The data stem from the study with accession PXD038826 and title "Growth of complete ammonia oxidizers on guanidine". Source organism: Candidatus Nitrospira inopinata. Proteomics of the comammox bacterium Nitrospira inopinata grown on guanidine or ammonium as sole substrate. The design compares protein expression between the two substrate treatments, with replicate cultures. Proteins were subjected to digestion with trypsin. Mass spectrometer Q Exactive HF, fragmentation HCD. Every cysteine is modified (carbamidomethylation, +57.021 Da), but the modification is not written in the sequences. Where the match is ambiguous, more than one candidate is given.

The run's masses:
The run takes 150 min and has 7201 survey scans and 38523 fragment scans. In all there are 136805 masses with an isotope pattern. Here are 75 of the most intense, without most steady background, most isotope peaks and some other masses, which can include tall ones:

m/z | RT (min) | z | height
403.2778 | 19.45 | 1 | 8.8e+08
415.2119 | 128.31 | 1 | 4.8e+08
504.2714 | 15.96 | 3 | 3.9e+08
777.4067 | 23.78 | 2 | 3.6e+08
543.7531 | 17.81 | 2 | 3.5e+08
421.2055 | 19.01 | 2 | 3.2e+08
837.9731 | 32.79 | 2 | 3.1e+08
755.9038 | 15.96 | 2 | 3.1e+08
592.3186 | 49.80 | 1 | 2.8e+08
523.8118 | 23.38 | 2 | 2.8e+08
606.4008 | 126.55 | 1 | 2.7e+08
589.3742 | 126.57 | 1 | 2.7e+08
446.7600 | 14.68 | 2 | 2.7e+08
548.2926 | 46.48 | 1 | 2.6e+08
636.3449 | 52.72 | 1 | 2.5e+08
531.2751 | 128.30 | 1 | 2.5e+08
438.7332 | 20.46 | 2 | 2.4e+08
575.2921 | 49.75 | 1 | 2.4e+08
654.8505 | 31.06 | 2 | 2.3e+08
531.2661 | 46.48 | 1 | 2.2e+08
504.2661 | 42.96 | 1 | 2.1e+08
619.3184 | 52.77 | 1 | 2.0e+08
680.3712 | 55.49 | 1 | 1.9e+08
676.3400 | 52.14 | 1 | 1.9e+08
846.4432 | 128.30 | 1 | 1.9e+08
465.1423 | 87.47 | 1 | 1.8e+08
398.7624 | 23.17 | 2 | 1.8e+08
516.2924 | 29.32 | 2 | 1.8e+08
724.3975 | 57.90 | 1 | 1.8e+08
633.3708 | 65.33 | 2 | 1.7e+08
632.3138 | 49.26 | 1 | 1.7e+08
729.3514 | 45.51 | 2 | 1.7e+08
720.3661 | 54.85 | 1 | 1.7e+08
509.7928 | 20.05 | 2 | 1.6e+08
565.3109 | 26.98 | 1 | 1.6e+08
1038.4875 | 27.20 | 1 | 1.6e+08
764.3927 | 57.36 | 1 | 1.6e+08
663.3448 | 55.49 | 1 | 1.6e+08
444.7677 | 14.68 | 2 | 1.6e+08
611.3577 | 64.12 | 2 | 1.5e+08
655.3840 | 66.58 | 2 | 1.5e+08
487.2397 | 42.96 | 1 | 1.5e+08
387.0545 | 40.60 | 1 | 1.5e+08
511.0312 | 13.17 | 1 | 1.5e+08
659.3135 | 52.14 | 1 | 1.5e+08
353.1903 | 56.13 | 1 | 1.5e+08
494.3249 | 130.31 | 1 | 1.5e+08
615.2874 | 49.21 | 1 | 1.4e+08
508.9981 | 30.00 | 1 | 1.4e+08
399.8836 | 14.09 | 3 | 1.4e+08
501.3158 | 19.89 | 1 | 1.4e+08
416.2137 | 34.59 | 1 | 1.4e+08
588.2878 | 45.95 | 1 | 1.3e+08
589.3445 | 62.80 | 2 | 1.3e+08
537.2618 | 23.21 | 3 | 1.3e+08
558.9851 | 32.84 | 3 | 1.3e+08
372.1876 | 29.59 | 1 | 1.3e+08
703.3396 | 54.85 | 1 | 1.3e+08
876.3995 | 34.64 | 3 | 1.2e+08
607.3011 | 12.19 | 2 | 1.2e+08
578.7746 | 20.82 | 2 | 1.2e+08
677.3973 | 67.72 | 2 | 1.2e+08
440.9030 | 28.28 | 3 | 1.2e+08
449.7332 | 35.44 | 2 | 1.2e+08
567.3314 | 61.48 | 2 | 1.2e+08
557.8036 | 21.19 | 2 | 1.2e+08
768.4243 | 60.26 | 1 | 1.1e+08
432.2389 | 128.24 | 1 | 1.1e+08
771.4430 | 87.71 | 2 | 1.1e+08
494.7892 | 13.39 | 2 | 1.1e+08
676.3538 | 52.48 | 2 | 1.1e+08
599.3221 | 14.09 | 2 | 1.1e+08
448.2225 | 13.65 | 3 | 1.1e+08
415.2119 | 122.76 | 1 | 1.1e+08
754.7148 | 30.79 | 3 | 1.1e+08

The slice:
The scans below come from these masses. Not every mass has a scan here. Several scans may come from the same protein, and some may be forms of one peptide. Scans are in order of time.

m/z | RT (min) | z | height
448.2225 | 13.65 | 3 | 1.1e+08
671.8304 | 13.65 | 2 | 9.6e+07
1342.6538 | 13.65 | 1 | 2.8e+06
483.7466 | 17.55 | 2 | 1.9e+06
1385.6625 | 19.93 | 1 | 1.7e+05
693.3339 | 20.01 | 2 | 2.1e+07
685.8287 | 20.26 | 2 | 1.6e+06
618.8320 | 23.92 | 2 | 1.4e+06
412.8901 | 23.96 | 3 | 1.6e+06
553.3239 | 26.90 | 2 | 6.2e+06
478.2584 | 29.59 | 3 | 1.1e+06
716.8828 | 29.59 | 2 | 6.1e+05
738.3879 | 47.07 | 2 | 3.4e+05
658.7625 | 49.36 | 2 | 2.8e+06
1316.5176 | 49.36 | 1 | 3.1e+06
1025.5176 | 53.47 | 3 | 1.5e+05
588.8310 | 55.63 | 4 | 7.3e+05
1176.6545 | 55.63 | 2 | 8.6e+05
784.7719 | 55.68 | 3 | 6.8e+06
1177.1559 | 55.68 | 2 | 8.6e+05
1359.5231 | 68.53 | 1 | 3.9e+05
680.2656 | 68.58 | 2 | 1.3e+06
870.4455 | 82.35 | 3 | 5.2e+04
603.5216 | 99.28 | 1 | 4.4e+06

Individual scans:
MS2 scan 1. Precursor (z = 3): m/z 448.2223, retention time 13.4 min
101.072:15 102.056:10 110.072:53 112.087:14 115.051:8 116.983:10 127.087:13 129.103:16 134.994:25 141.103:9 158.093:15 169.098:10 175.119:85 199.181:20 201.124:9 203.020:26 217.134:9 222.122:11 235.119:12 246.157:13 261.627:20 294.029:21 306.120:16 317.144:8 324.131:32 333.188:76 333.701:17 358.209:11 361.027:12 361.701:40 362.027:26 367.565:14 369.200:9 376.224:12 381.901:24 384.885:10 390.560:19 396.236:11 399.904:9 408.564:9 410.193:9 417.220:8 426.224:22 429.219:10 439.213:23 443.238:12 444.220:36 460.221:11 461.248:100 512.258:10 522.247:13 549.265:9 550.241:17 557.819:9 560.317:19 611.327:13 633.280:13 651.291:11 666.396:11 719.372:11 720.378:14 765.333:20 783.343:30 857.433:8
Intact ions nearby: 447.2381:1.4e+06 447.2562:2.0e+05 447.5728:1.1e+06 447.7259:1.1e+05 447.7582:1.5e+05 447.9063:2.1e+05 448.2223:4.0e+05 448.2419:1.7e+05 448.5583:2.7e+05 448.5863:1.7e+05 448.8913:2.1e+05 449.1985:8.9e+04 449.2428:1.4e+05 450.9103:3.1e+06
Assignment: EGHPFTNVQSAR
ID confidence: 99%
Close rivals: none
From: Lcl C-terminal domain-containing protein (NITINOP_0132, A0A0S4KRZ4, Candidatus Nitrospira)
Peak assignments:
101.072 15 immonium Q
102.056 10 a1
110.072 53 immonium H
112.087 14 immonium R-17
115.051 8 ?
116.983 10 ?
127.087 13 ?
129.103 16 ?
134.994 25 ?
141.103 9 ?
158.093 15 y1-17
169.098 10 ?
175.119 85 y1
199.181 20 ?
201.124 9 ?
203.020 26 ?
217.134 9 ?
222.122 11 y4-18(2+)
235.119 12 internal HP
246.157 13 y2
261.627 20 ?
294.029 21 ?
306.120 16 b3-18
317.144 8 ?
324.131 32 b3
333.188 76 y3
333.701 17 ?
358.209 11 ?
361.027 12 ?
361.701 40 ?
362.027 26 ?
367.565 14 ?
369.200 9 ?
376.224 12 ?
381.901 24 ?
384.885 10 ?
390.560 19 ?
396.236 11 ?
399.904 9 ?
408.564 9 ?
410.193 9 ?
417.220 8 ?
426.224 22 ?
429.219 10 ?
439.213 23 internal GHPF
443.238 12 y4-18
444.220 36 y4-17
460.221 11 internal PFTN
461.248 100 y4
512.258 10 ?
522.247 13 ?
549.265 9 ?
550.241 17 b5-18
557.819 9 ?
560.317 19 y5
611.327 13 ?
633.280 13 ?
651.291 11 b6-18
666.396 11 ?
719.372 11 ?
720.378 14 ?
765.333 20 b7-18
783.343 30 b7
857.433 8 ?

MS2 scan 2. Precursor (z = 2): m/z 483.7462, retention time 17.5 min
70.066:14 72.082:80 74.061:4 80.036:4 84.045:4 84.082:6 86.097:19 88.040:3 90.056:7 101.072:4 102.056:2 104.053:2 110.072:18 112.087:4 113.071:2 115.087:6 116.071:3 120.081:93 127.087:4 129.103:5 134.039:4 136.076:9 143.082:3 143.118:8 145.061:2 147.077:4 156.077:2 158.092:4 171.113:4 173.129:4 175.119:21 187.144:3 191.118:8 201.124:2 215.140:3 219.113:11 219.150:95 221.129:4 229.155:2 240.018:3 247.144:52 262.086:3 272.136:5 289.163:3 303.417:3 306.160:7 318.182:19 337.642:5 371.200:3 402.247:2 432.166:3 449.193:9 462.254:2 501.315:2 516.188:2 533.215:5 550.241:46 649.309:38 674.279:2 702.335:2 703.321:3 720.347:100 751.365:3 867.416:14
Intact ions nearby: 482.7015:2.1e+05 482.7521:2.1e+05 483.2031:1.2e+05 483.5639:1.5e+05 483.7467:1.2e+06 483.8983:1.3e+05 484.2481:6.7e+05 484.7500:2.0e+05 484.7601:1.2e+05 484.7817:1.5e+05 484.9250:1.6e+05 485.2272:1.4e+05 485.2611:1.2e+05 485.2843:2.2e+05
Assignment: VFAVTCNR
ID confidence: 99%
Close rivals: none
From: Putative N-carbamoyl-D-amino acid hydrolase (NITINOP_3272, A0A0S4L0R6, Candidatus Nitrospira)
Peak assignments:
70.066 14 ?
72.082 80 immonium V
74.061 4 immonium T
80.036 4 ?
84.045 4 ?
84.082 6 ?
86.097 19 ?
88.040 3 ?
90.056 7 ?
101.072 4 ?
102.056 2 ?
104.053 2 ?
110.072 18 ?
112.087 4 immonium R-17
113.071 2 ?
115.087 6 ?
116.071 3 ?
120.081 93 immonium F
127.087 4 ?
129.103 5 ?
134.039 4 ?
136.076 9 ?
143.082 3 ?
143.118 8 internal AV-28
145.061 2 ?
147.077 4 ?
156.077 2 ?
158.092 4 y1-17
171.113 4 internal AV
173.129 4 internal VT-28
175.119 21 y1
187.144 3 ?
191.118 8 internal FA-28
201.124 2 internal VT
215.140 3 ?
219.113 11 internal FA
219.150 95 a2
221.129 4 ?
229.155 2 ?
240.018 3 ?
247.144 52 b2
262.086 3 internal TC
272.136 5 y2-17
289.163 3 y2
303.417 3 ?
306.160 7 ?
318.182 19 b3
337.642 5 ?
371.200 3 ?
402.247 2 ?
432.166 3 y3-17
449.193 9 y3
462.254 2 ?
501.315 2 ?
516.188 2 ?
533.215 5 y4-17
550.241 46 y4
649.309 38 y5
674.279 2 ?
702.335 2 y6-18
703.321 3 y6-17
720.347 100 y6
751.365 3 ?
867.416 14 y7

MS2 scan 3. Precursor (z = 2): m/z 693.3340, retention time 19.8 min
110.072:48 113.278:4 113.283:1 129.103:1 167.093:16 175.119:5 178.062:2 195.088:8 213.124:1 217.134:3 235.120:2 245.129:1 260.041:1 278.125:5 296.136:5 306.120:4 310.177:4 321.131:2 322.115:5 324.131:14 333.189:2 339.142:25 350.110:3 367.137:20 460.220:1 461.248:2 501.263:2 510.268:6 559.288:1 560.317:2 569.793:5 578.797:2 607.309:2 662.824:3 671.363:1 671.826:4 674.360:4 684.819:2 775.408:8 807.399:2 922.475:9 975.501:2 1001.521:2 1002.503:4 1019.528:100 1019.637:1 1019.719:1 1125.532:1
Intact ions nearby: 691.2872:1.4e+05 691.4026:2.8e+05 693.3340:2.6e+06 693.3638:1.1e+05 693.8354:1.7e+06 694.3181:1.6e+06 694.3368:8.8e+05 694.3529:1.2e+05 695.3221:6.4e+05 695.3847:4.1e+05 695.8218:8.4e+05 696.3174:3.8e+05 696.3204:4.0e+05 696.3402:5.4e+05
Against scan 1, the neutral mass is about 43.01 Da heavier. The peaks in common include that scan's y1, y3, y4 and y5. Shifted by that mass: that scan's b3 to 367.137.
Assignment: (+43.01)-EGHPFTNVQSAR
ID confidence: 85%
Close rivals: another sequence or form 15%
From: Lcl C-terminal domain-containing protein (NITINOP_0132, A0A0S4KRZ4, Candidatus Nitrospira)
Peak assignments:
110.072 48 immonium H
113.278 4 ?
113.283 1 ?
129.103 1 ?
167.093 16 internal GH-28
175.119 5 y1
178.062 2 ?
195.088 8 internal GH
213.124 1 ?
217.134 3 internal PF-28
235.120 2 internal HP
245.129 1 internal PF
260.041 1 ?
278.125 5 ?
296.136 5 ?
306.120 4 ?
310.177 4 ?
321.131 2 ?
322.115 5 ?
324.131 14 ?
333.189 2 y3
339.142 25 a3
350.110 3 ?
367.137 20 b3
460.220 1 internal PFTN
461.248 2 y4
501.263 2 y9-18(2+)
510.268 6 y9(2+)
559.288 1 internal PFTNV
560.317 2 y5
569.793 5 y10-18(2+)
578.797 2 y10(2+)
607.309 2 y11(2+)
662.824 3 ?
671.363 1 ?
671.826 4 ?
674.360 4 y6
684.819 2 p-17(2+)
775.408 8 y7
807.399 2 ?
922.475 9 y8
975.501 2 ?
1001.521 2 y9-18
1002.503 4 y9-17
1019.528 100 y9
1019.637 1 ?
1019.719 1 ?
1125.532 1 ?

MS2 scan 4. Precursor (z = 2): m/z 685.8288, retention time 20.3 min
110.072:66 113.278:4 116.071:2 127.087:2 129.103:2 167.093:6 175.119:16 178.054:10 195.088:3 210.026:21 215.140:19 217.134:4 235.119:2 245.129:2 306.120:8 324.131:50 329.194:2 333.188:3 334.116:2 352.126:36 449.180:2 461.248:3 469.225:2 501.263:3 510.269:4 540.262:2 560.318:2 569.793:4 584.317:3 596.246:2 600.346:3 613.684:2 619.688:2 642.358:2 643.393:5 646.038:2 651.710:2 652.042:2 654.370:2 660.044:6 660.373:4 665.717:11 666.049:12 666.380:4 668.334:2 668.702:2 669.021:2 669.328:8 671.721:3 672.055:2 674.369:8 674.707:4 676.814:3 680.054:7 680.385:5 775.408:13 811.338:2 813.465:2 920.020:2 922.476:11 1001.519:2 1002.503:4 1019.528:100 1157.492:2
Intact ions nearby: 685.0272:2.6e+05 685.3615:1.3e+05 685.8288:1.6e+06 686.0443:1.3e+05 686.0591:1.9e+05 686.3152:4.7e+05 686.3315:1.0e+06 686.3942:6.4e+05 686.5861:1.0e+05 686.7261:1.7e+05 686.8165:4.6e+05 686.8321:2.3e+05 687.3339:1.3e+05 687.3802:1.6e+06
Compared with scan 1, the neutral mass is about 28.00 Da heavier. The peaks in common include that scan's y1, y3, y4 and y5. Moved by the same mass: that scan's b3 to 352.126, b7 to 811.338.
Assignment: (+27.99)-EGHPFTNVQSAR
ID confidence: 85%
Close rivals: another sequence or form 15%
From: Lcl C-terminal domain-containing protein (NITINOP_0132, A0A0S4KRZ4, Candidatus Nitrospira)
Peak assignments:
110.072 66 immonium H
113.278 4 ?
116.071 2 ?
127.087 2 ?
129.103 2 ?
167.093 6 internal GH-28
175.119 16 y1
178.054 10 ?
195.088 3 internal GH
210.026 21 ?
215.140 19 ?
217.134 4 internal PF-28
235.119 2 internal HP
245.129 2 internal PF
306.120 8 ?
324.131 50 a3
329.194 2 ?
333.188 3 y3
334.116 2 b3-18
352.126 36 b3
449.180 2 b4
461.248 3 y4
469.225 2 ?
501.263 3 y9-18(2+)
510.269 4 y9(2+)
540.262 2 ?
560.318 2 y5
569.793 4 y10-18(2+)
584.317 3 ?
596.246 2 b5
600.346 3 ?
613.684 2 ?
619.688 2 ?
642.358 2 ?
643.393 5 ?
646.038 2 ?
651.710 2 ?
652.042 2 ?
654.370 2 ?
660.044 6 ?
660.373 4 ?
665.717 11 ?
666.049 12 ?
666.380 4 ?
668.334 2 ?
668.702 2 ?
669.021 2 ?
669.328 8 ?
671.721 3 ?
672.055 2 ?
674.369 8 ?
674.707 4 ?
676.814 3 ?
680.054 7 ?
680.385 5 ?
775.408 13 y7
811.338 2 b7
813.465 2 ?
920.020 2 ?
922.476 11 y8
1001.519 2 y9-18
1002.503 4 y9-17
1019.528 100 y9
1157.492 2 ?

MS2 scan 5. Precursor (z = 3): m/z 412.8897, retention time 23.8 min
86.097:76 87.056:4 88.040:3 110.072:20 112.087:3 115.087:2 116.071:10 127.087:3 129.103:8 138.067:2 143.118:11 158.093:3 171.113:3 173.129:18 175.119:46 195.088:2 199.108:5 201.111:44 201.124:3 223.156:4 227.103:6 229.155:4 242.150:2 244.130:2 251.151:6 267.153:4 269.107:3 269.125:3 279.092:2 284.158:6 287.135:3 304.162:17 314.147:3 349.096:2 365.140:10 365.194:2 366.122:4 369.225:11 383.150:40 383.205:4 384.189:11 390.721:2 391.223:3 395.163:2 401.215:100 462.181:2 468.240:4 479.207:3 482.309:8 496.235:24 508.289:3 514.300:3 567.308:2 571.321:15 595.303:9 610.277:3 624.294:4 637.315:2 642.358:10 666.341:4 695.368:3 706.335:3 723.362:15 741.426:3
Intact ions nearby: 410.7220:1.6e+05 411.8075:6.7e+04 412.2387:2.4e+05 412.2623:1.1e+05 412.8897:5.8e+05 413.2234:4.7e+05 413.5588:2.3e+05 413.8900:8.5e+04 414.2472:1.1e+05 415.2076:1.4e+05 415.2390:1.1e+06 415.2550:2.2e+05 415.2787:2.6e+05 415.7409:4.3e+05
Assignment: NMHIVAGLPER
ID confidence: 99%
Close rivals: none
From: Putative N-carbamoyl-D-amino acid hydrolase (NITINOP_3272, A0A0S4L0R6, Candidatus Nitrospira)
Peak assignments:
86.097 76 immonium L/I
87.056 4 a1
88.040 3 ?
110.072 20 immonium H
112.087 3 immonium R-17
115.087 2 ?
116.071 10 ?
127.087 3 ?
129.103 8 ?
138.067 2 ?
143.118 11 internal VA-28
158.093 3 y1-17
171.113 3 internal VA
173.129 18 ?
175.119 46 y1
195.088 2 ?
199.108 5 internal PE-28
201.111 44 y3(2+)
201.124 3 ?
223.156 4 internal HI-28
227.103 6 internal PE
229.155 4 ?
242.150 2 internal AGL
244.130 2 ?
251.151 6 internal HI
267.153 4 ?
269.107 3 internal MH
269.125 3 ?
279.092 2 ?
284.158 6 ?
287.135 3 y2-17
304.162 17 y2
314.147 3 ?
349.096 2 ?
365.140 10 b3-18
365.194 2 ?
366.122 4 b3-17
369.225 11 ?
383.150 40 b3
383.205 4 y3-18
384.189 11 y3-17
390.721 2 ?
391.223 3 ?
395.163 2 ?
401.215 100 y3
462.181 2 ?
468.240 4 a4
479.207 3 b4-17
482.309 8 ?
496.235 24 b4
508.289 3 ?
514.300 3 y4
567.308 2 a5
571.321 15 y5
595.303 9 b5
610.277 3 ?
624.294 4 ?
637.315 2 ?
642.358 10 y6
666.341 4 b6
695.368 3 a7
706.335 3 b7-17
723.362 15 b7
741.426 3 y7

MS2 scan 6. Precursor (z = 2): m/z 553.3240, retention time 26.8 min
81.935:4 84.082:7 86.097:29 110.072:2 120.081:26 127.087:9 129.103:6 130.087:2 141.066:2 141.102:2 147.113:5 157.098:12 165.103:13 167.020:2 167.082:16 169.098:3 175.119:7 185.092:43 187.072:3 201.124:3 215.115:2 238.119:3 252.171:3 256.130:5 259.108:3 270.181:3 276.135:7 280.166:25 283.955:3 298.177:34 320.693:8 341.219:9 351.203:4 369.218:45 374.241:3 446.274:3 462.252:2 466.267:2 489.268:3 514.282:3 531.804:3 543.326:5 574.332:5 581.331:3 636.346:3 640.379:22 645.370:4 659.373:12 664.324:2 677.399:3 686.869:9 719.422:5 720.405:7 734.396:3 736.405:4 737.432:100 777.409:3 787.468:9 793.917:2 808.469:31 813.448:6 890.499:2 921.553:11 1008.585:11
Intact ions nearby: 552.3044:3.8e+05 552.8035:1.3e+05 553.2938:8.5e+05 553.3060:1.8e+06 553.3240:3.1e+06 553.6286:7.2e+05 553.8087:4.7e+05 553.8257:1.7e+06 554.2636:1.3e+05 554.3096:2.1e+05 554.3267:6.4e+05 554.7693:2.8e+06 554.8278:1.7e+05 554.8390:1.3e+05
Assignment: PSIAPPGPTLR
ID confidence: 99%
Close rivals: none
From: Lcl C-terminal domain-containing protein (NITINOP_0132, A0A0S4KRZ4, Candidatus Nitrospira)
Peak assignments:
81.935 4 ?
84.082 7 ?
86.097 29 immonium L/I
110.072 2 ?
120.081 26 ?
127.087 9 ?
129.103 6 ?
130.087 2 ?
141.066 2 ?
141.102 2 internal AP-28
147.113 5 ?
157.098 12 a2
165.103 13 ?
167.020 2 ?
167.082 16 b2-18
169.098 3 internal AP
175.119 7 y1
185.092 43 b2
187.072 3 ?
201.124 3 internal SI
215.115 2 ?
238.119 3 internal GPT-18
252.171 3 ?
256.130 5 internal GPT
259.108 3 ?
270.181 3 a3
276.135 7 ?
280.166 25 b3-18
283.955 3 ?
298.177 34 b3
320.693 8 y6(2+)
341.219 9 a4
351.203 4 b4-18
369.218 45 b4
374.241 3 ?
446.274 3 ?
462.252 2 ?
466.267 2 b5
489.268 3 ?
514.282 3 ?
531.804 3 ?
543.326 5 y5
574.332 5 ?
581.331 3 ?
636.346 3 ?
640.379 22 y6
645.370 4 ?
659.373 12 ?
664.324 2 ?
677.399 3 ?
686.869 9 ?
719.422 5 y7-18
720.405 7 y7-17
734.396 3 ?
736.405 4 ?
737.432 100 y7
777.409 3 ?
787.468 9 ?
793.917 2 ?
808.469 31 y8
813.448 6 ?
890.499 2 ?
921.553 11 y9
1008.585 11 y10

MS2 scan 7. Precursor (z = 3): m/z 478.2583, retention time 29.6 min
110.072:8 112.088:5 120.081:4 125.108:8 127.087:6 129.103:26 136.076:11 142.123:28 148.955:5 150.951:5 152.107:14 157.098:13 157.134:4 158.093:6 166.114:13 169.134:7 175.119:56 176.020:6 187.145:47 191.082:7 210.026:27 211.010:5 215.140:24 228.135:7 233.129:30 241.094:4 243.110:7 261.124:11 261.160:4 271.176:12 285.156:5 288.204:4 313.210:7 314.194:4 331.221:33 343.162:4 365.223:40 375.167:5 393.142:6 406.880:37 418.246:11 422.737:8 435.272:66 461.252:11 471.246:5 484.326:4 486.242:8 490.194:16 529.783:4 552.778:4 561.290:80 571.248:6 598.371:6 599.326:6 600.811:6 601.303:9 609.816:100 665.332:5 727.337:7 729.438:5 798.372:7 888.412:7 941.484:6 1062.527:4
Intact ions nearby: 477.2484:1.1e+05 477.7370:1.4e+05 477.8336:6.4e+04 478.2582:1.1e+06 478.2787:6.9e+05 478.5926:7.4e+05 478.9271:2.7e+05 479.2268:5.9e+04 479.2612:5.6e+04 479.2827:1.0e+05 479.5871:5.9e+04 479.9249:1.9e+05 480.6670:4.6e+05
Assignment: LTPYNDLLGDRR
ID confidence: 99%
Close rivals: none
From: Putative N-carbamoyl-D-amino acid hydrolase (NITINOP_3272, A0A0S4L0R6, Candidatus Nitrospira)
Peak assignments:
110.072 8 ?
112.088 5 immonium R-17
120.081 4 ?
125.108 8 ?
127.087 6 ?
129.103 26 ?
136.076 11 immonium Y
142.123 28 ?
148.955 5 ?
150.951 5 ?
152.107 14 ?
157.098 13 ?
157.134 4 ?
158.093 6 y1-17
166.114 13 y2(2+)
169.134 7 ?
175.119 56 y1
176.020 6 ?
187.145 47 a2
191.082 7 ?
210.026 27 ?
211.010 5 ?
215.140 24 b2
228.135 7 ?
233.129 30 internal PY-28
241.094 4 ?
243.110 7 ?
261.124 11 internal PY
261.160 4 ?
271.176 12 ?
285.156 5 ?
288.204 4 ?
313.210 7 y2-18
314.194 4 y2-17
331.221 33 y2
343.162 4 internal NDL
365.223 40 y6(2+)
375.167 5 internal PYN
393.142 6 internal YND
406.880 37 y10(3+)
418.246 11 ?
422.737 8 y7(2+)
435.272 66 ?
461.252 11 ?
471.246 5 y8-17(2+)
484.326 4 ?
486.242 8 y4-17
490.194 16 internal PYND
529.783 4 ?
552.778 4 y9-17(2+)
561.290 80 y9(2+)
571.248 6 ?
598.371 6 ?
599.326 6 y5-17
600.811 6 y10-18(2+)
601.303 9 y10-17(2+)
609.816 100 y10(2+)
665.332 5 ?
727.337 7 ?
729.438 5 y6
798.372 7 ?
888.412 7 ?
941.484 6 y8-17
1062.527 4 ?

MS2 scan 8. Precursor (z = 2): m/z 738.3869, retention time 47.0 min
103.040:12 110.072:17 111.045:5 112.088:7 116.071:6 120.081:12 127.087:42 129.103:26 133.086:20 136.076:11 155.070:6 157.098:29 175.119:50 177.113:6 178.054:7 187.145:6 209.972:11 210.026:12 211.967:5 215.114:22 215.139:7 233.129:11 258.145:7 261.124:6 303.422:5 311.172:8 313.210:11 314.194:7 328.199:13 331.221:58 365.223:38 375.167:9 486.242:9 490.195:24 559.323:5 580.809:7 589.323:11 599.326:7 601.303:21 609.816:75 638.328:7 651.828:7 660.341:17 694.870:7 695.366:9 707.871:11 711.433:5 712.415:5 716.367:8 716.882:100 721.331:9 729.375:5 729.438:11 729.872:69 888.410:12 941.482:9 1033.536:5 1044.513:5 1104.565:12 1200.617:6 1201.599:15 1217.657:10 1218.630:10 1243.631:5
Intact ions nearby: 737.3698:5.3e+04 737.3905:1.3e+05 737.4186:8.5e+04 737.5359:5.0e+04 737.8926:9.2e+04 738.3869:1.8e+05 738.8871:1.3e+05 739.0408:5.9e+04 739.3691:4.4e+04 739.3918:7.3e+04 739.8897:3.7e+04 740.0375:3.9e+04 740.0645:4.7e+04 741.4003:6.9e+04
Assignment: (+43.01)-LTPYNDLLGDRR
ID confidence: 40%
Close rivals: another sequence or form 60%
From: Putative N-carbamoyl-D-amino acid hydrolase (NITINOP_3272, A0A0S4L0R6, Candidatus Nitrospira), if the peptide is right
Peak assignments:
103.040 12 ?
110.072 17 ?
111.045 5 ?
112.088 7 immonium R-17
116.071 6 ?
120.081 12 ?
127.087 42 ?
129.103 26 a1
133.086 20 ?
136.076 11 immonium Y
155.070 6 ?
157.098 29 b1
175.119 50 y1
177.113 6 ?
178.054 7 ?
187.145 6 ?
209.972 11 ?
210.026 12 ?
211.967 5 ?
215.114 22 ?
215.139 7 ?
233.129 11 internal PY-28
258.145 7 b2
261.124 6 internal PY
303.422 5 ?
311.172 8 ?
313.210 11 y2-18
314.194 7 y2-17
328.199 13 ?
331.221 58 y2
365.223 38 y6(2+)
375.167 9 internal PYN
486.242 9 y4-17
490.195 24 internal PYND
559.323 5 ?
580.809 7 ?
589.323 11 ?
599.326 7 y5-17
601.303 21 y10-17(2+)
609.816 75 y10(2+)
638.328 7 ?
651.828 7 y11-17(2+)
660.341 17 y11(2+)
694.870 7 ?
695.366 9 ?
707.871 11 ?
711.433 5 y6-18
712.415 5 y6-17
716.367 8 internal PYNDLL
716.882 100 ?
721.331 9 ?
729.375 5 p-18(2+)
729.438 11 y6
729.872 69 p-17(2+)
888.410 12 ?
941.482 9 y8-17
1033.536 5 ?
1044.513 5 ?
1104.565 12 ?
1200.617 6 y10-18
1201.599 15 y10-17
1217.657 10 ?
1218.630 10 y10
1243.631 5 ?

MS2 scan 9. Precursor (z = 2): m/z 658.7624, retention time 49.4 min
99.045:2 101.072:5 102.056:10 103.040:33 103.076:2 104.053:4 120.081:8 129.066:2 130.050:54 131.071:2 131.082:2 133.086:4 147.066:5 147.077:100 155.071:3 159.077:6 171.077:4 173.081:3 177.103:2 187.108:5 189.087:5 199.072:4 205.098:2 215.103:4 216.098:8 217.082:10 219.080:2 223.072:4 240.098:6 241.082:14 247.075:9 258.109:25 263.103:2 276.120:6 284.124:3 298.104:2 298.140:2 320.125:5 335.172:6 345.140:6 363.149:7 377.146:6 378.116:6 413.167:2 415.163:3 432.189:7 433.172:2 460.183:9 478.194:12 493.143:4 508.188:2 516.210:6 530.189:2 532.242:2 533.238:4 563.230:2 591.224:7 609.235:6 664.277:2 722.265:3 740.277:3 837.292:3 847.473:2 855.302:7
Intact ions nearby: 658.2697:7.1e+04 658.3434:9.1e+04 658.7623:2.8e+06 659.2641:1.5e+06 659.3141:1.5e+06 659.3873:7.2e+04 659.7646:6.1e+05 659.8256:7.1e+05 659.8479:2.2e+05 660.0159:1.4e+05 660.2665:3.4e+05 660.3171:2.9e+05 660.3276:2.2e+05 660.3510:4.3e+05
Assignment: TGGFDMMDVSEQ
ID confidence: 99%
Close rivals: none
From: Lcl C-terminal domain-containing protein (NITINOP_0132, A0A0S4KRZ4, Candidatus Nitrospira)
Peak assignments:
99.045 2 ?
101.072 5 immonium Q
102.056 10 immonium E
103.040 33 ?
103.076 2 ?
104.053 4 immonium M
120.081 8 immonium F
129.066 2 y1-18
130.050 54 y1-17
131.071 2 ?
131.082 2 a2
133.086 4 ?
147.066 5 ?
147.077 100 y1
155.071 3 ?
159.077 6 b2
171.077 4 ?
173.081 3 ?
177.103 2 internal GF-28
187.108 5 internal VS
189.087 5 internal SE-28
199.072 4 internal SE-18
205.098 2 internal GF
215.103 4 internal DV
216.098 8 b3
217.082 10 internal SE
219.080 2 internal DM-28
223.072 4 ?
240.098 6 ?
241.082 14 ?
247.075 9 internal DM
258.109 25 y2-18
263.103 2 internal FD
276.120 6 y2
284.124 3 ?
298.104 2 ?
298.140 2 ?
320.125 5 internal GFD
335.172 6 ?
345.140 6 y3-18
363.149 7 y3
377.146 6 internal GGFD
378.116 6 internal DMM
413.167 2 ?
415.163 3 ?
432.189 7 ?
433.172 2 ?
460.183 9 b5-18
478.194 12 b5
493.143 4 internal DMMD
508.188 2 ?
516.210 6 ?
530.189 2 ?
532.242 2 ?
533.238 4 ?
563.230 2 ?
591.224 7 b6-18
609.235 6 b6
664.277 2 ?
722.265 3 b7-18
740.277 3 b7
837.292 3 b8-18
847.473 2 ?
855.302 7 b8

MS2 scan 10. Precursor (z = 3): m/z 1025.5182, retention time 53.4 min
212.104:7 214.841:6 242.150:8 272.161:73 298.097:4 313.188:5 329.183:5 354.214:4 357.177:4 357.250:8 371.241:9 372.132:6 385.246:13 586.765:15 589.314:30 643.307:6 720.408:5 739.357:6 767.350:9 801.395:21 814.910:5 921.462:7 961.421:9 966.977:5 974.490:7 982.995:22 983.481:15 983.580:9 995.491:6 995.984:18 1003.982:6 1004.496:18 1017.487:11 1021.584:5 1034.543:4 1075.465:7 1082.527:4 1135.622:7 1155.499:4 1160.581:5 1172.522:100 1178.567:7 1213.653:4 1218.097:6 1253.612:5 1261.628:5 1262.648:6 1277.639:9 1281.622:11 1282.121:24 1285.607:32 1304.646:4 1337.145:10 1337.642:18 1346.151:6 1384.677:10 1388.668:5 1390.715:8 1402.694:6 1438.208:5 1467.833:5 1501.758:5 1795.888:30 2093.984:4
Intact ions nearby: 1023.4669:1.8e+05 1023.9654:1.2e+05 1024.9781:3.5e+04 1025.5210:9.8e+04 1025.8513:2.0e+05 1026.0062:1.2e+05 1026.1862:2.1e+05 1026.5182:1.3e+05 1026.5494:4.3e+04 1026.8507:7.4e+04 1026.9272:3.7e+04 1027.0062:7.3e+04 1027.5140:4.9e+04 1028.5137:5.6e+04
Assignment: SLALQGADIICHPSNLVLPNCPDSMPVR
ID confidence: 90%
Close rivals: none
From: Putative N-carbamoyl-D-amino acid hydrolase (NITINOP_3272, A0A0S4L0R6, Candidatus Nitrospira)
Peak assignments:
212.104 7 internal PN
214.841 6 ?
242.150 8 internal LQ
272.161 73 b3
298.097 4 internal CH
313.188 5 internal ALQ
329.183 5 ?
354.214 4 y3-17
357.177 4 internal GADI
357.250 8 a4
371.241 9 y3
372.132 6 internal PNC
385.246 13 b4
586.765 15 y10(2+)
589.314 30 y5
643.307 6 y11(2+)
720.408 5 ?
739.357 6 b8-17
767.350 9 ?
801.395 21 y7
814.910 5 ?
921.462 7 ?
961.421 9 y8
966.977 5 y17(2+)
974.490 7 ?
982.995 22 ?
983.481 15 ?
983.580 9 ?
995.491 6 ?
995.984 18 ?
1003.982 6 ?
1004.496 18 ?
1017.487 11 ?
1021.584 5 ?
1034.543 4 ?
1075.465 7 y9
1082.527 4 ?
1135.622 7 ?
1155.499 4 y10-17
1160.581 5 ?
1172.522 100 y10
1178.567 7 ?
1213.653 4 ?
1218.097 6 ?
1253.612 5 ?
1261.628 5 b12-18
1262.648 6 ?
1277.639 9 ?
1281.622 11 y23(2+)
1282.121 24 y23(2+) M+1
1285.607 32 y11
1304.646 4 ?
1337.145 10 y24-17(2+)
1337.642 18 y24-17(2+) M+1
1346.151 6 ?
1384.677 10 y12
1388.668 5 ?
1390.715 8 ?
1402.694 6 ?
1438.208 5 ?
1467.833 5 ?
1501.758 5 ?
1795.888 30 y16
2093.984 4 ?

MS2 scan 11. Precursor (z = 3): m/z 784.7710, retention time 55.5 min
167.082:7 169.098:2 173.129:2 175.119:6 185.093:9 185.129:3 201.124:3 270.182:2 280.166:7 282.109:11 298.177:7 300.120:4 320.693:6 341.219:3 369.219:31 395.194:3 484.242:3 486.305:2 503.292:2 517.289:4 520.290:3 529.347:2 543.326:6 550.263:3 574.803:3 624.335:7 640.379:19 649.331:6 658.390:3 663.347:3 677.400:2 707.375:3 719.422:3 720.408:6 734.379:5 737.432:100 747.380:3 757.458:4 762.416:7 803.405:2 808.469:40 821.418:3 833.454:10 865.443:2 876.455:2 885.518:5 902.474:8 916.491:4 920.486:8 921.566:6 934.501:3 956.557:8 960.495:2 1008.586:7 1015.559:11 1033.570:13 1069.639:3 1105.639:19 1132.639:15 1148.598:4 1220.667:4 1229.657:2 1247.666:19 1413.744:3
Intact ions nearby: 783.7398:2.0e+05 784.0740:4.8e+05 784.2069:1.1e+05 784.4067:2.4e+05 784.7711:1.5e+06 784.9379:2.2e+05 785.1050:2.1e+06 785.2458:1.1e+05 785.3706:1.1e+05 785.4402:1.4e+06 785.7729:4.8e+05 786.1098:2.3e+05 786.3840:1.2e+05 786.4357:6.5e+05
Compared with scan 6, the neutral mass is about 1246.66 Da heavier. Recurring here: that scan's y1, y5, y6, y6(2+), y7, y8 and y10.
Assignment: VPSVHELASLVDPSIAPPGPTLR
ID confidence: 99%
Close rivals: none
From: Lcl C-terminal domain-containing protein (NITINOP_0132, A0A0S4KRZ4, Candidatus Nitrospira)
Peak assignments:
167.082 7 internal PS-18
169.098 2 internal AP
173.129 2 internal SL-28
175.119 6 y1
185.093 9 internal PS
185.129 3 internal LA
201.124 3 internal SL
270.182 2 ?
280.166 7 internal PSI-18
282.109 11 internal DPS-18
298.177 7 internal PSI
300.120 4 internal DPS
320.693 6 y6(2+)
341.219 3 ?
369.219 31 y7(2+)
395.194 3 ?
484.242 3 ?
486.305 2 y4
503.292 2 ?
517.289 4 b10(2+)
520.290 3 b5
529.347 2 ?
543.326 6 y5
550.263 3 internal PSVHE
574.803 3 ?
624.335 7 b12(2+)
640.379 19 y6
649.331 6 b6
658.390 3 ?
663.347 3 internal PSVHEL
677.400 2 ?
707.375 3 b14-18(2+)
719.422 3 y7-18
720.408 6 y7-17
734.379 5 ?
737.432 100 y7
747.380 3 ?
757.458 4 ?
762.416 7 b7
803.405 2 ?
808.469 40 y8
821.418 3 ?
833.454 10 b8
865.443 2 ?
876.455 2 ?
885.518 5 ?
902.474 8 b9-18
916.491 4 ?
920.486 8 b9
921.566 6 ?
934.501 3 ?
956.557 8 ?
960.495 2 ?
1008.586 7 y10
1015.559 11 b10-18
1033.570 13 b10
1069.639 3 ?
1105.639 19 y11
1132.639 15 b11
1148.598 4 ?
1220.667 4 y12
1229.657 2 b12-18
1247.666 19 b12
1413.744 3 b14-18

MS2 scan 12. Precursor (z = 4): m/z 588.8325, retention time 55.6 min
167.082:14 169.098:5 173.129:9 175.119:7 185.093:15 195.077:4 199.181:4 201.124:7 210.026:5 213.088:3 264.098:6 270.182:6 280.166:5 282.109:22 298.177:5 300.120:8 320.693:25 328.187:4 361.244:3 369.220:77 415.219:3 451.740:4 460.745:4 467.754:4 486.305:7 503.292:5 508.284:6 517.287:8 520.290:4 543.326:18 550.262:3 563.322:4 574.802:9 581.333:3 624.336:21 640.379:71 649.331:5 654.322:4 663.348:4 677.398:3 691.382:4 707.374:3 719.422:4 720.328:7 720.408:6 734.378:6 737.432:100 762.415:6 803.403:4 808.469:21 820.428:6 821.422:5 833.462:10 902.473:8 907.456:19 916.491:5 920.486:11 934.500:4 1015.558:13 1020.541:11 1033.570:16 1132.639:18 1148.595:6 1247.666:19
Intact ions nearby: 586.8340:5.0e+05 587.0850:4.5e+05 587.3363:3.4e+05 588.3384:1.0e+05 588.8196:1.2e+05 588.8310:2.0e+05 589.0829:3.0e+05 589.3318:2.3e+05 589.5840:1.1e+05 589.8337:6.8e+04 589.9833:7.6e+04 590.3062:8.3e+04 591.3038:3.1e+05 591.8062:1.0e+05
Same neutral mass as scan 11, at another charge and at about the same time. Recurring here: scan 11's y1, y4, y5, y6, y6(2+), y7, y7(2+) and y8.
Assignment: VPSVHELASLVDPSIAPPGPTLR
ID confidence: 99%
Close rivals: none
From: Lcl C-terminal domain-containing protein (NITINOP_0132, A0A0S4KRZ4, Candidatus Nitrospira)
Peak assignments:
167.082 14 internal PS-18
169.098 5 internal AP
173.129 9 internal SL-28
175.119 7 y1
185.093 15 internal PS
195.077 4 ?
199.181 4 ?
201.124 7 internal SL
210.026 5 ?
213.088 3 internal DP
264.098 6 ?
270.182 6 ?
280.166 5 internal PSI-18
282.109 22 internal DPS-18
298.177 5 internal PSI
300.120 8 internal DPS
320.693 25 y6(2+)
328.187 4 internal LVD
361.244 3 ?
369.220 77 y7(2+)
415.219 3 internal SLVD
451.740 4 b9-18(2+)
460.745 4 b9(2+)
467.754 4 ?
486.305 7 y4
503.292 5 ?
508.284 6 b10-18(2+)
517.287 8 b10(2+)
520.290 4 b5
543.326 18 y5
550.262 3 internal PSVHE
563.322 4 internal PSIAPP
574.802 9 ?
581.333 3 ?
624.336 21 b12(2+)
640.379 71 y6
649.331 5 b6
654.322 4 ?
663.348 4 internal PSVHEL
677.398 3 ?
691.382 4 ?
707.374 3 b14-18(2+)
719.422 4 y7-18
720.328 7 ?
720.408 6 y7-17
734.378 6 ?
737.432 100 y7
762.415 6 b7
803.403 4 ?
808.469 21 y8
820.428 6 ?
821.422 5 ?
833.462 10 ?
902.473 8 b9-18
907.456 19 ?
916.491 5 ?
920.486 11 b9
934.500 4 ?
1015.558 13 b10-18
1020.541 11 ?
1033.570 16 b10
1132.639 18 b11
1148.595 6 ?
1247.666 19 b12

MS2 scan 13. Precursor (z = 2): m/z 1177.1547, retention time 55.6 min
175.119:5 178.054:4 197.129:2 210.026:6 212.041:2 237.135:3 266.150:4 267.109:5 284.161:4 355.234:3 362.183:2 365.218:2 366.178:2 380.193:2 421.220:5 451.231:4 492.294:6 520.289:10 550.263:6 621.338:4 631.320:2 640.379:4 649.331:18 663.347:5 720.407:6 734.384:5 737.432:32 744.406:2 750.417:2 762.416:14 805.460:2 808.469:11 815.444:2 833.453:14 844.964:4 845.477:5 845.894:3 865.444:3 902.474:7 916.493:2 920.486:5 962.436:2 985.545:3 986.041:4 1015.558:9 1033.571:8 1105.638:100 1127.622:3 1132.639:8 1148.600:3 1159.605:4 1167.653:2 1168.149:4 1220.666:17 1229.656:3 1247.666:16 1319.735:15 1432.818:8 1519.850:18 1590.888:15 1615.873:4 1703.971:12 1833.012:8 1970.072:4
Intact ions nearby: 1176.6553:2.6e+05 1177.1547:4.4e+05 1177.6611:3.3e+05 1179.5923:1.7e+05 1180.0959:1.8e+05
Assignment: VPSVHELASLVDPSIAPPGPTLR with an M+1 precursor
ID confidence: 99%
Close rivals: none
From: Lcl C-terminal domain-containing protein (NITINOP_0132, A0A0S4KRZ4, Candidatus Nitrospira)
Peak assignments:
175.119 5 y1
178.054 4 ?
197.129 2 b2
210.026 6 ?
212.041 2 ?
237.135 3 internal VH
266.150 4 b3-18
267.109 5 internal HE
284.161 4 b3
355.234 3 ?
362.183 2 internal HEL-18
365.218 2 b4-18
366.178 2 internal VHE
380.193 2 internal HEL
421.220 5 internal PSVH
451.231 4 internal HELA
492.294 6 a5
520.289 10 b5
550.263 6 internal PSVHE
621.338 4 a6
631.320 2 b6-18
640.379 4 y6
649.331 18 b6
663.347 5 internal PSVHEL
720.407 6 y7-17
734.384 5 ?
737.432 32 y7
744.406 2 b7-18
750.417 2 ?
762.416 14 b7
805.460 2 a8
808.469 11 y8
815.444 2 b8-18
833.453 14 b8
844.964 4 ?
845.477 5 ?
845.894 3 ?
865.444 3 ?
902.474 7 b9-18
916.493 2 ?
920.486 5 b9
962.436 2 ?
985.545 3 y19(2+)
986.041 4 y19(2+) M+1
1015.558 9 b10-18
1033.571 8 b10
1105.638 100 y11
1127.622 3 ?
1132.639 8 b11
1148.600 3 ?
1159.605 4 ?
1167.653 2 p-18(2+)
1168.149 4 p-17(2+)
1220.666 17 y12
1229.656 3 b12-18
1247.666 16 b12
1319.735 15 y13
1432.818 8 y14
1519.850 18 y15
1590.888 15 y16
1615.873 4 b16
1703.971 12 y17
1833.012 8 y18
1970.072 4 y19

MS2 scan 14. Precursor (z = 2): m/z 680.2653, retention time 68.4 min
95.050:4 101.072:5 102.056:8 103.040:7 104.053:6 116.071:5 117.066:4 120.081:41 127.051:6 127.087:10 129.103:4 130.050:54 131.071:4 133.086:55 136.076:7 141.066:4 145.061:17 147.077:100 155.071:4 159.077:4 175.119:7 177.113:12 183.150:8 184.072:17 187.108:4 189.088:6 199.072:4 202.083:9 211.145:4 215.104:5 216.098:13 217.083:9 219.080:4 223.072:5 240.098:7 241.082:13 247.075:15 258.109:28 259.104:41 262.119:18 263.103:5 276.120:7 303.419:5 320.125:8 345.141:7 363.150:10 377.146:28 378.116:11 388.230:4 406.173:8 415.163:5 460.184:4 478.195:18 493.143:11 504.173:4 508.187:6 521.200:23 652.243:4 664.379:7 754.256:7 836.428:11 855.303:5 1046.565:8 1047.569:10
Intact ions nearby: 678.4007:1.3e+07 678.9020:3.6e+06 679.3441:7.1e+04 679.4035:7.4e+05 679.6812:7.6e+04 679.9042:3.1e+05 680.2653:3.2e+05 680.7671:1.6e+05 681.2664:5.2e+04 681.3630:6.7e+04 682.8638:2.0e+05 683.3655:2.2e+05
Compared with scan 9, this peptide measures about 43.01 Da heavier. Shared peaks include that scan's y1, y2 and y3. Moved by the same mass: scan 9's b2 to 202.083, b3 to 259.104, b5 to 521.200, b6 to 652.243.
Assignment: (+43.01)-TGGFDMMDVSEQ
ID confidence: 90%
Close rivals: none
From: Lcl C-terminal domain-containing protein (NITINOP_0132, A0A0S4KRZ4, Candidatus Nitrospira)
Peak assignments:
95.050 4 ?
101.072 5 immonium Q
102.056 8 immonium E
103.040 7 ?
104.053 6 immonium M
116.071 5 ?
117.066 4 a1
120.081 41 immonium F
127.051 6 ?
127.087 10 ?
129.103 4 ?
130.050 54 y1-17
131.071 4 ?
133.086 55 ?
136.076 7 ?
141.066 4 ?
145.061 17 b1
147.077 100 y1
155.071 4 ?
159.077 4 ?
175.119 7 ?
177.113 12 ?
183.150 8 ?
184.072 17 b2-18
187.108 4 internal VS
189.088 6 internal SE-28
199.072 4 internal SE-18
202.083 9 b2
211.145 4 ?
215.104 5 internal DV
216.098 13 ?
217.083 9 internal SE
219.080 4 internal DM-28
223.072 5 ?
240.098 7 ?
241.082 13 ?
247.075 15 internal DM
258.109 28 y2-18
259.104 41 b3
262.119 18 internal GGF
263.103 5 internal FD
276.120 7 y2
303.419 5 ?
320.125 8 internal GFD
345.141 7 y3-18
363.150 10 y3
377.146 28 internal GGFD
378.116 11 internal DMM
388.230 4 ?
406.173 8 b4
415.163 5 ?
460.184 4 ?
478.195 18 ?
493.143 11 internal DMMD
504.173 4 ?
508.187 6 ?
521.200 23 b5
652.243 4 b6
664.379 7 ?
754.256 7 ?
836.428 11 ?
855.303 5 ?
1046.565 8 ?
1047.569 10 ?

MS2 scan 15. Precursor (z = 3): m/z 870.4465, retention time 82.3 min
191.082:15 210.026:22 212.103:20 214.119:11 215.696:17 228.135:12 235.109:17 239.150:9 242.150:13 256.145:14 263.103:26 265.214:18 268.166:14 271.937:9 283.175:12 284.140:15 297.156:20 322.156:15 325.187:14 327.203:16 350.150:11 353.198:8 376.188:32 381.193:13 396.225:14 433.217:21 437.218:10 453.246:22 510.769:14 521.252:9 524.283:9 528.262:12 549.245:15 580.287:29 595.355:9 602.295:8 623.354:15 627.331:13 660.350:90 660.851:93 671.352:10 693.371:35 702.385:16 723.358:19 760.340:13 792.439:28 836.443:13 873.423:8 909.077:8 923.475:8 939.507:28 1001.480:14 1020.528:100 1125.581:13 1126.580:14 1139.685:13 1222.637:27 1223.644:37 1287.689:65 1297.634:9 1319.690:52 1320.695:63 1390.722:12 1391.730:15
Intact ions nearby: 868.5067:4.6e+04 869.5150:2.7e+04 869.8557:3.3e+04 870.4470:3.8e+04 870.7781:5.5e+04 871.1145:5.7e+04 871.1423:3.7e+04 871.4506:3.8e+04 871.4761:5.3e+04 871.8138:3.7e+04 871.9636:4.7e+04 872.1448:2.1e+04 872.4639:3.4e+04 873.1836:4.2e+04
Assignment: YWGAAPNLQFAAPPWFVLFSNGR
ID confidence: 99%
Close rivals: none
From: Lcl C-terminal domain-containing protein (NITINOP_0132, A0A0S4KRZ4, Candidatus Nitrospira)
Peak assignments:
191.082 15 ?
210.026 22 ?
212.103 20 ?
214.119 11 ?
215.696 17 ?
228.135 12 ?
235.109 17 ?
239.150 9 ?
242.150 13 ?
256.145 14 ?
263.103 26 ?
265.214 18 ?
268.166 14 ?
271.937 9 ?
283.175 12 ?
284.140 15 ?
297.156 20 internal GAAP
322.156 15 a2
325.187 14 internal PNL
327.203 16 ?
350.150 11 b2
353.198 8 ?
376.188 32 ?
381.193 13 internal PPW
396.225 14 internal APNL
433.217 21 y4
437.218 10 ?
453.246 22 internal PNLQ
510.769 14 ?
521.252 9 a5
524.283 9 ?
528.262 12 internal PPWF
549.245 15 b5
580.287 29 y5
595.355 9 ?
602.295 8 ?
623.354 15 ?
627.331 13 internal PPWFV
660.350 90 y11(2+)
660.851 93 y11(2+) M+1
671.352 10 internal PNLQFA
693.371 35 y6
702.385 16 ?
723.358 19 ?
760.340 13 b7
792.439 28 y7
836.443 13 ?
873.423 8 b8
909.077 8 ?
923.475 8 ?
939.507 28 y8
1001.480 14 b9
1020.528 100 ?
1125.581 13 y9
1126.580 14 y9 M+1
1139.685 13 ?
1222.637 27 y10
1223.644 37 y22(2+)
1287.689 65 ?
1297.634 9 ?
1319.690 52 y11
1320.695 63 y11 M+1
1390.722 12 y12
1391.730 15 y12 M+1
Looks chimeric with: DFLVNLPAQVGGLPAVPSIGWTFGR, charge 3, m/z 871.14; its peaks: 263.103: b2, 376.188: b3, 702.385: b6, 723.358: y6, 836.443: y7, 923.475: y8, 1020.528: y9, 1287.689: y12

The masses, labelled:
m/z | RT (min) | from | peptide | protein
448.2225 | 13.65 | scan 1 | EGHPFTNVQSAR | Lcl C-terminal domain-containing protein (A0A0S4KRZ4)
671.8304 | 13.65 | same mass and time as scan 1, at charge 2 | EGHPFTNVQSAR | Lcl C-terminal domain-containing protein (A0A0S4KRZ4)
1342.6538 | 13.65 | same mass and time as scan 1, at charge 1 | EGHPFTNVQSAR | Lcl C-terminal domain-containing protein (A0A0S4KRZ4)
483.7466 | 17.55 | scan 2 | VFAVTCNR | Putative N-carbamoyl-D-amino acid hydrolase (A0A0S4L0R6)
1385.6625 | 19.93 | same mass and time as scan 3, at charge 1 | (+43.01)-EGHPFTNVQSAR | Lcl C-terminal domain-containing protein (A0A0S4KRZ4)
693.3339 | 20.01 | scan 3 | (+43.01)-EGHPFTNVQSAR | Lcl C-terminal domain-containing protein (A0A0S4KRZ4)
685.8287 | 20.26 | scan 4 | (+27.99)-EGHPFTNVQSAR | Lcl C-terminal domain-containing protein (A0A0S4KRZ4)
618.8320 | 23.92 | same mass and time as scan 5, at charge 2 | NMHIVAGLPER | Putative N-carbamoyl-D-amino acid hydrolase (A0A0S4L0R6)
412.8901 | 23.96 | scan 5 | NMHIVAGLPER | Putative N-carbamoyl-D-amino acid hydrolase (A0A0S4L0R6)
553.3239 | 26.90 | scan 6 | PSIAPPGPTLR | Lcl C-terminal domain-containing protein (A0A0S4KRZ4)
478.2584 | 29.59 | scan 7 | LTPYNDLLGDRR | Putative N-carbamoyl-D-amino acid hydrolase (A0A0S4L0R6)
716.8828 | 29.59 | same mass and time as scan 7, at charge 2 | LTPYNDLLGDRR | Putative N-carbamoyl-D-amino acid hydrolase (A0A0S4L0R6)
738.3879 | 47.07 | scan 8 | (+43.01)-LTPYNDLLGDRR (only a guess) | Putative N-carbamoyl-D-amino acid hydrolase (A0A0S4L0R6), if the peptide is right
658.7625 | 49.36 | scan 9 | TGGFDMMDVSEQ | Lcl C-terminal domain-containing protein (A0A0S4KRZ4)
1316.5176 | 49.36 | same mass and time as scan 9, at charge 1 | TGGFDMMDVSEQ | Lcl C-terminal domain-containing protein (A0A0S4KRZ4)
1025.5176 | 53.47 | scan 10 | SLALQGADIICHPSNLVLPNCPDSMPVR | Putative N-carbamoyl-D-amino acid hydrolase (A0A0S4L0R6)
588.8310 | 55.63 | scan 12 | VPSVHELASLVDPSIAPPGPTLR | Lcl C-terminal domain-containing protein (A0A0S4KRZ4)
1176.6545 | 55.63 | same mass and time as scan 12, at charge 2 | VPSVHELASLVDPSIAPPGPTLR | Lcl C-terminal domain-containing protein (A0A0S4KRZ4)
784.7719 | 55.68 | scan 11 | VPSVHELASLVDPSIAPPGPTLR | Lcl C-terminal domain-containing protein (A0A0S4KRZ4)
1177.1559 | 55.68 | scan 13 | VPSVHELASLVDPSIAPPGPTLR with an M+1 precursor | Lcl C-terminal domain-containing protein (A0A0S4KRZ4)
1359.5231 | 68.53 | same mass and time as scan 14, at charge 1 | (+43.01)-TGGFDMMDVSEQ | Lcl C-terminal domain-containing protein (A0A0S4KRZ4)
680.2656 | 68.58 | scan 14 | (+43.01)-TGGFDMMDVSEQ | Lcl C-terminal domain-containing protein (A0A0S4KRZ4)
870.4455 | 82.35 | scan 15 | YWGAAPNLQFAAPPWFVLFSNGR | Lcl C-terminal domain-containing protein (A0A0S4KRZ4)
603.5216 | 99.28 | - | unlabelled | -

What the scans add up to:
- Scans 1, 3, 4, 6, 9, 11, 12, 13, 14 and 15: 5 peptides of Lcl C-terminal domain-containing protein (NITINOP_0132, A0A0S4KRZ4, Candidatus Nitrospira). These scans cover residues 103-160 and 178-189 of its 189 residues.
- Scans 2, 5, 7 and 10: 4 peptides of Putative N-carbamoyl-D-amino acid hydrolase (NITINOP_3272, A0A0S4L0R6, Candidatus Nitrospira). These scans cover residues 76-86, 153-180, 186-193 and 246-257 of its 263 residues. Scan 8 may belong here too.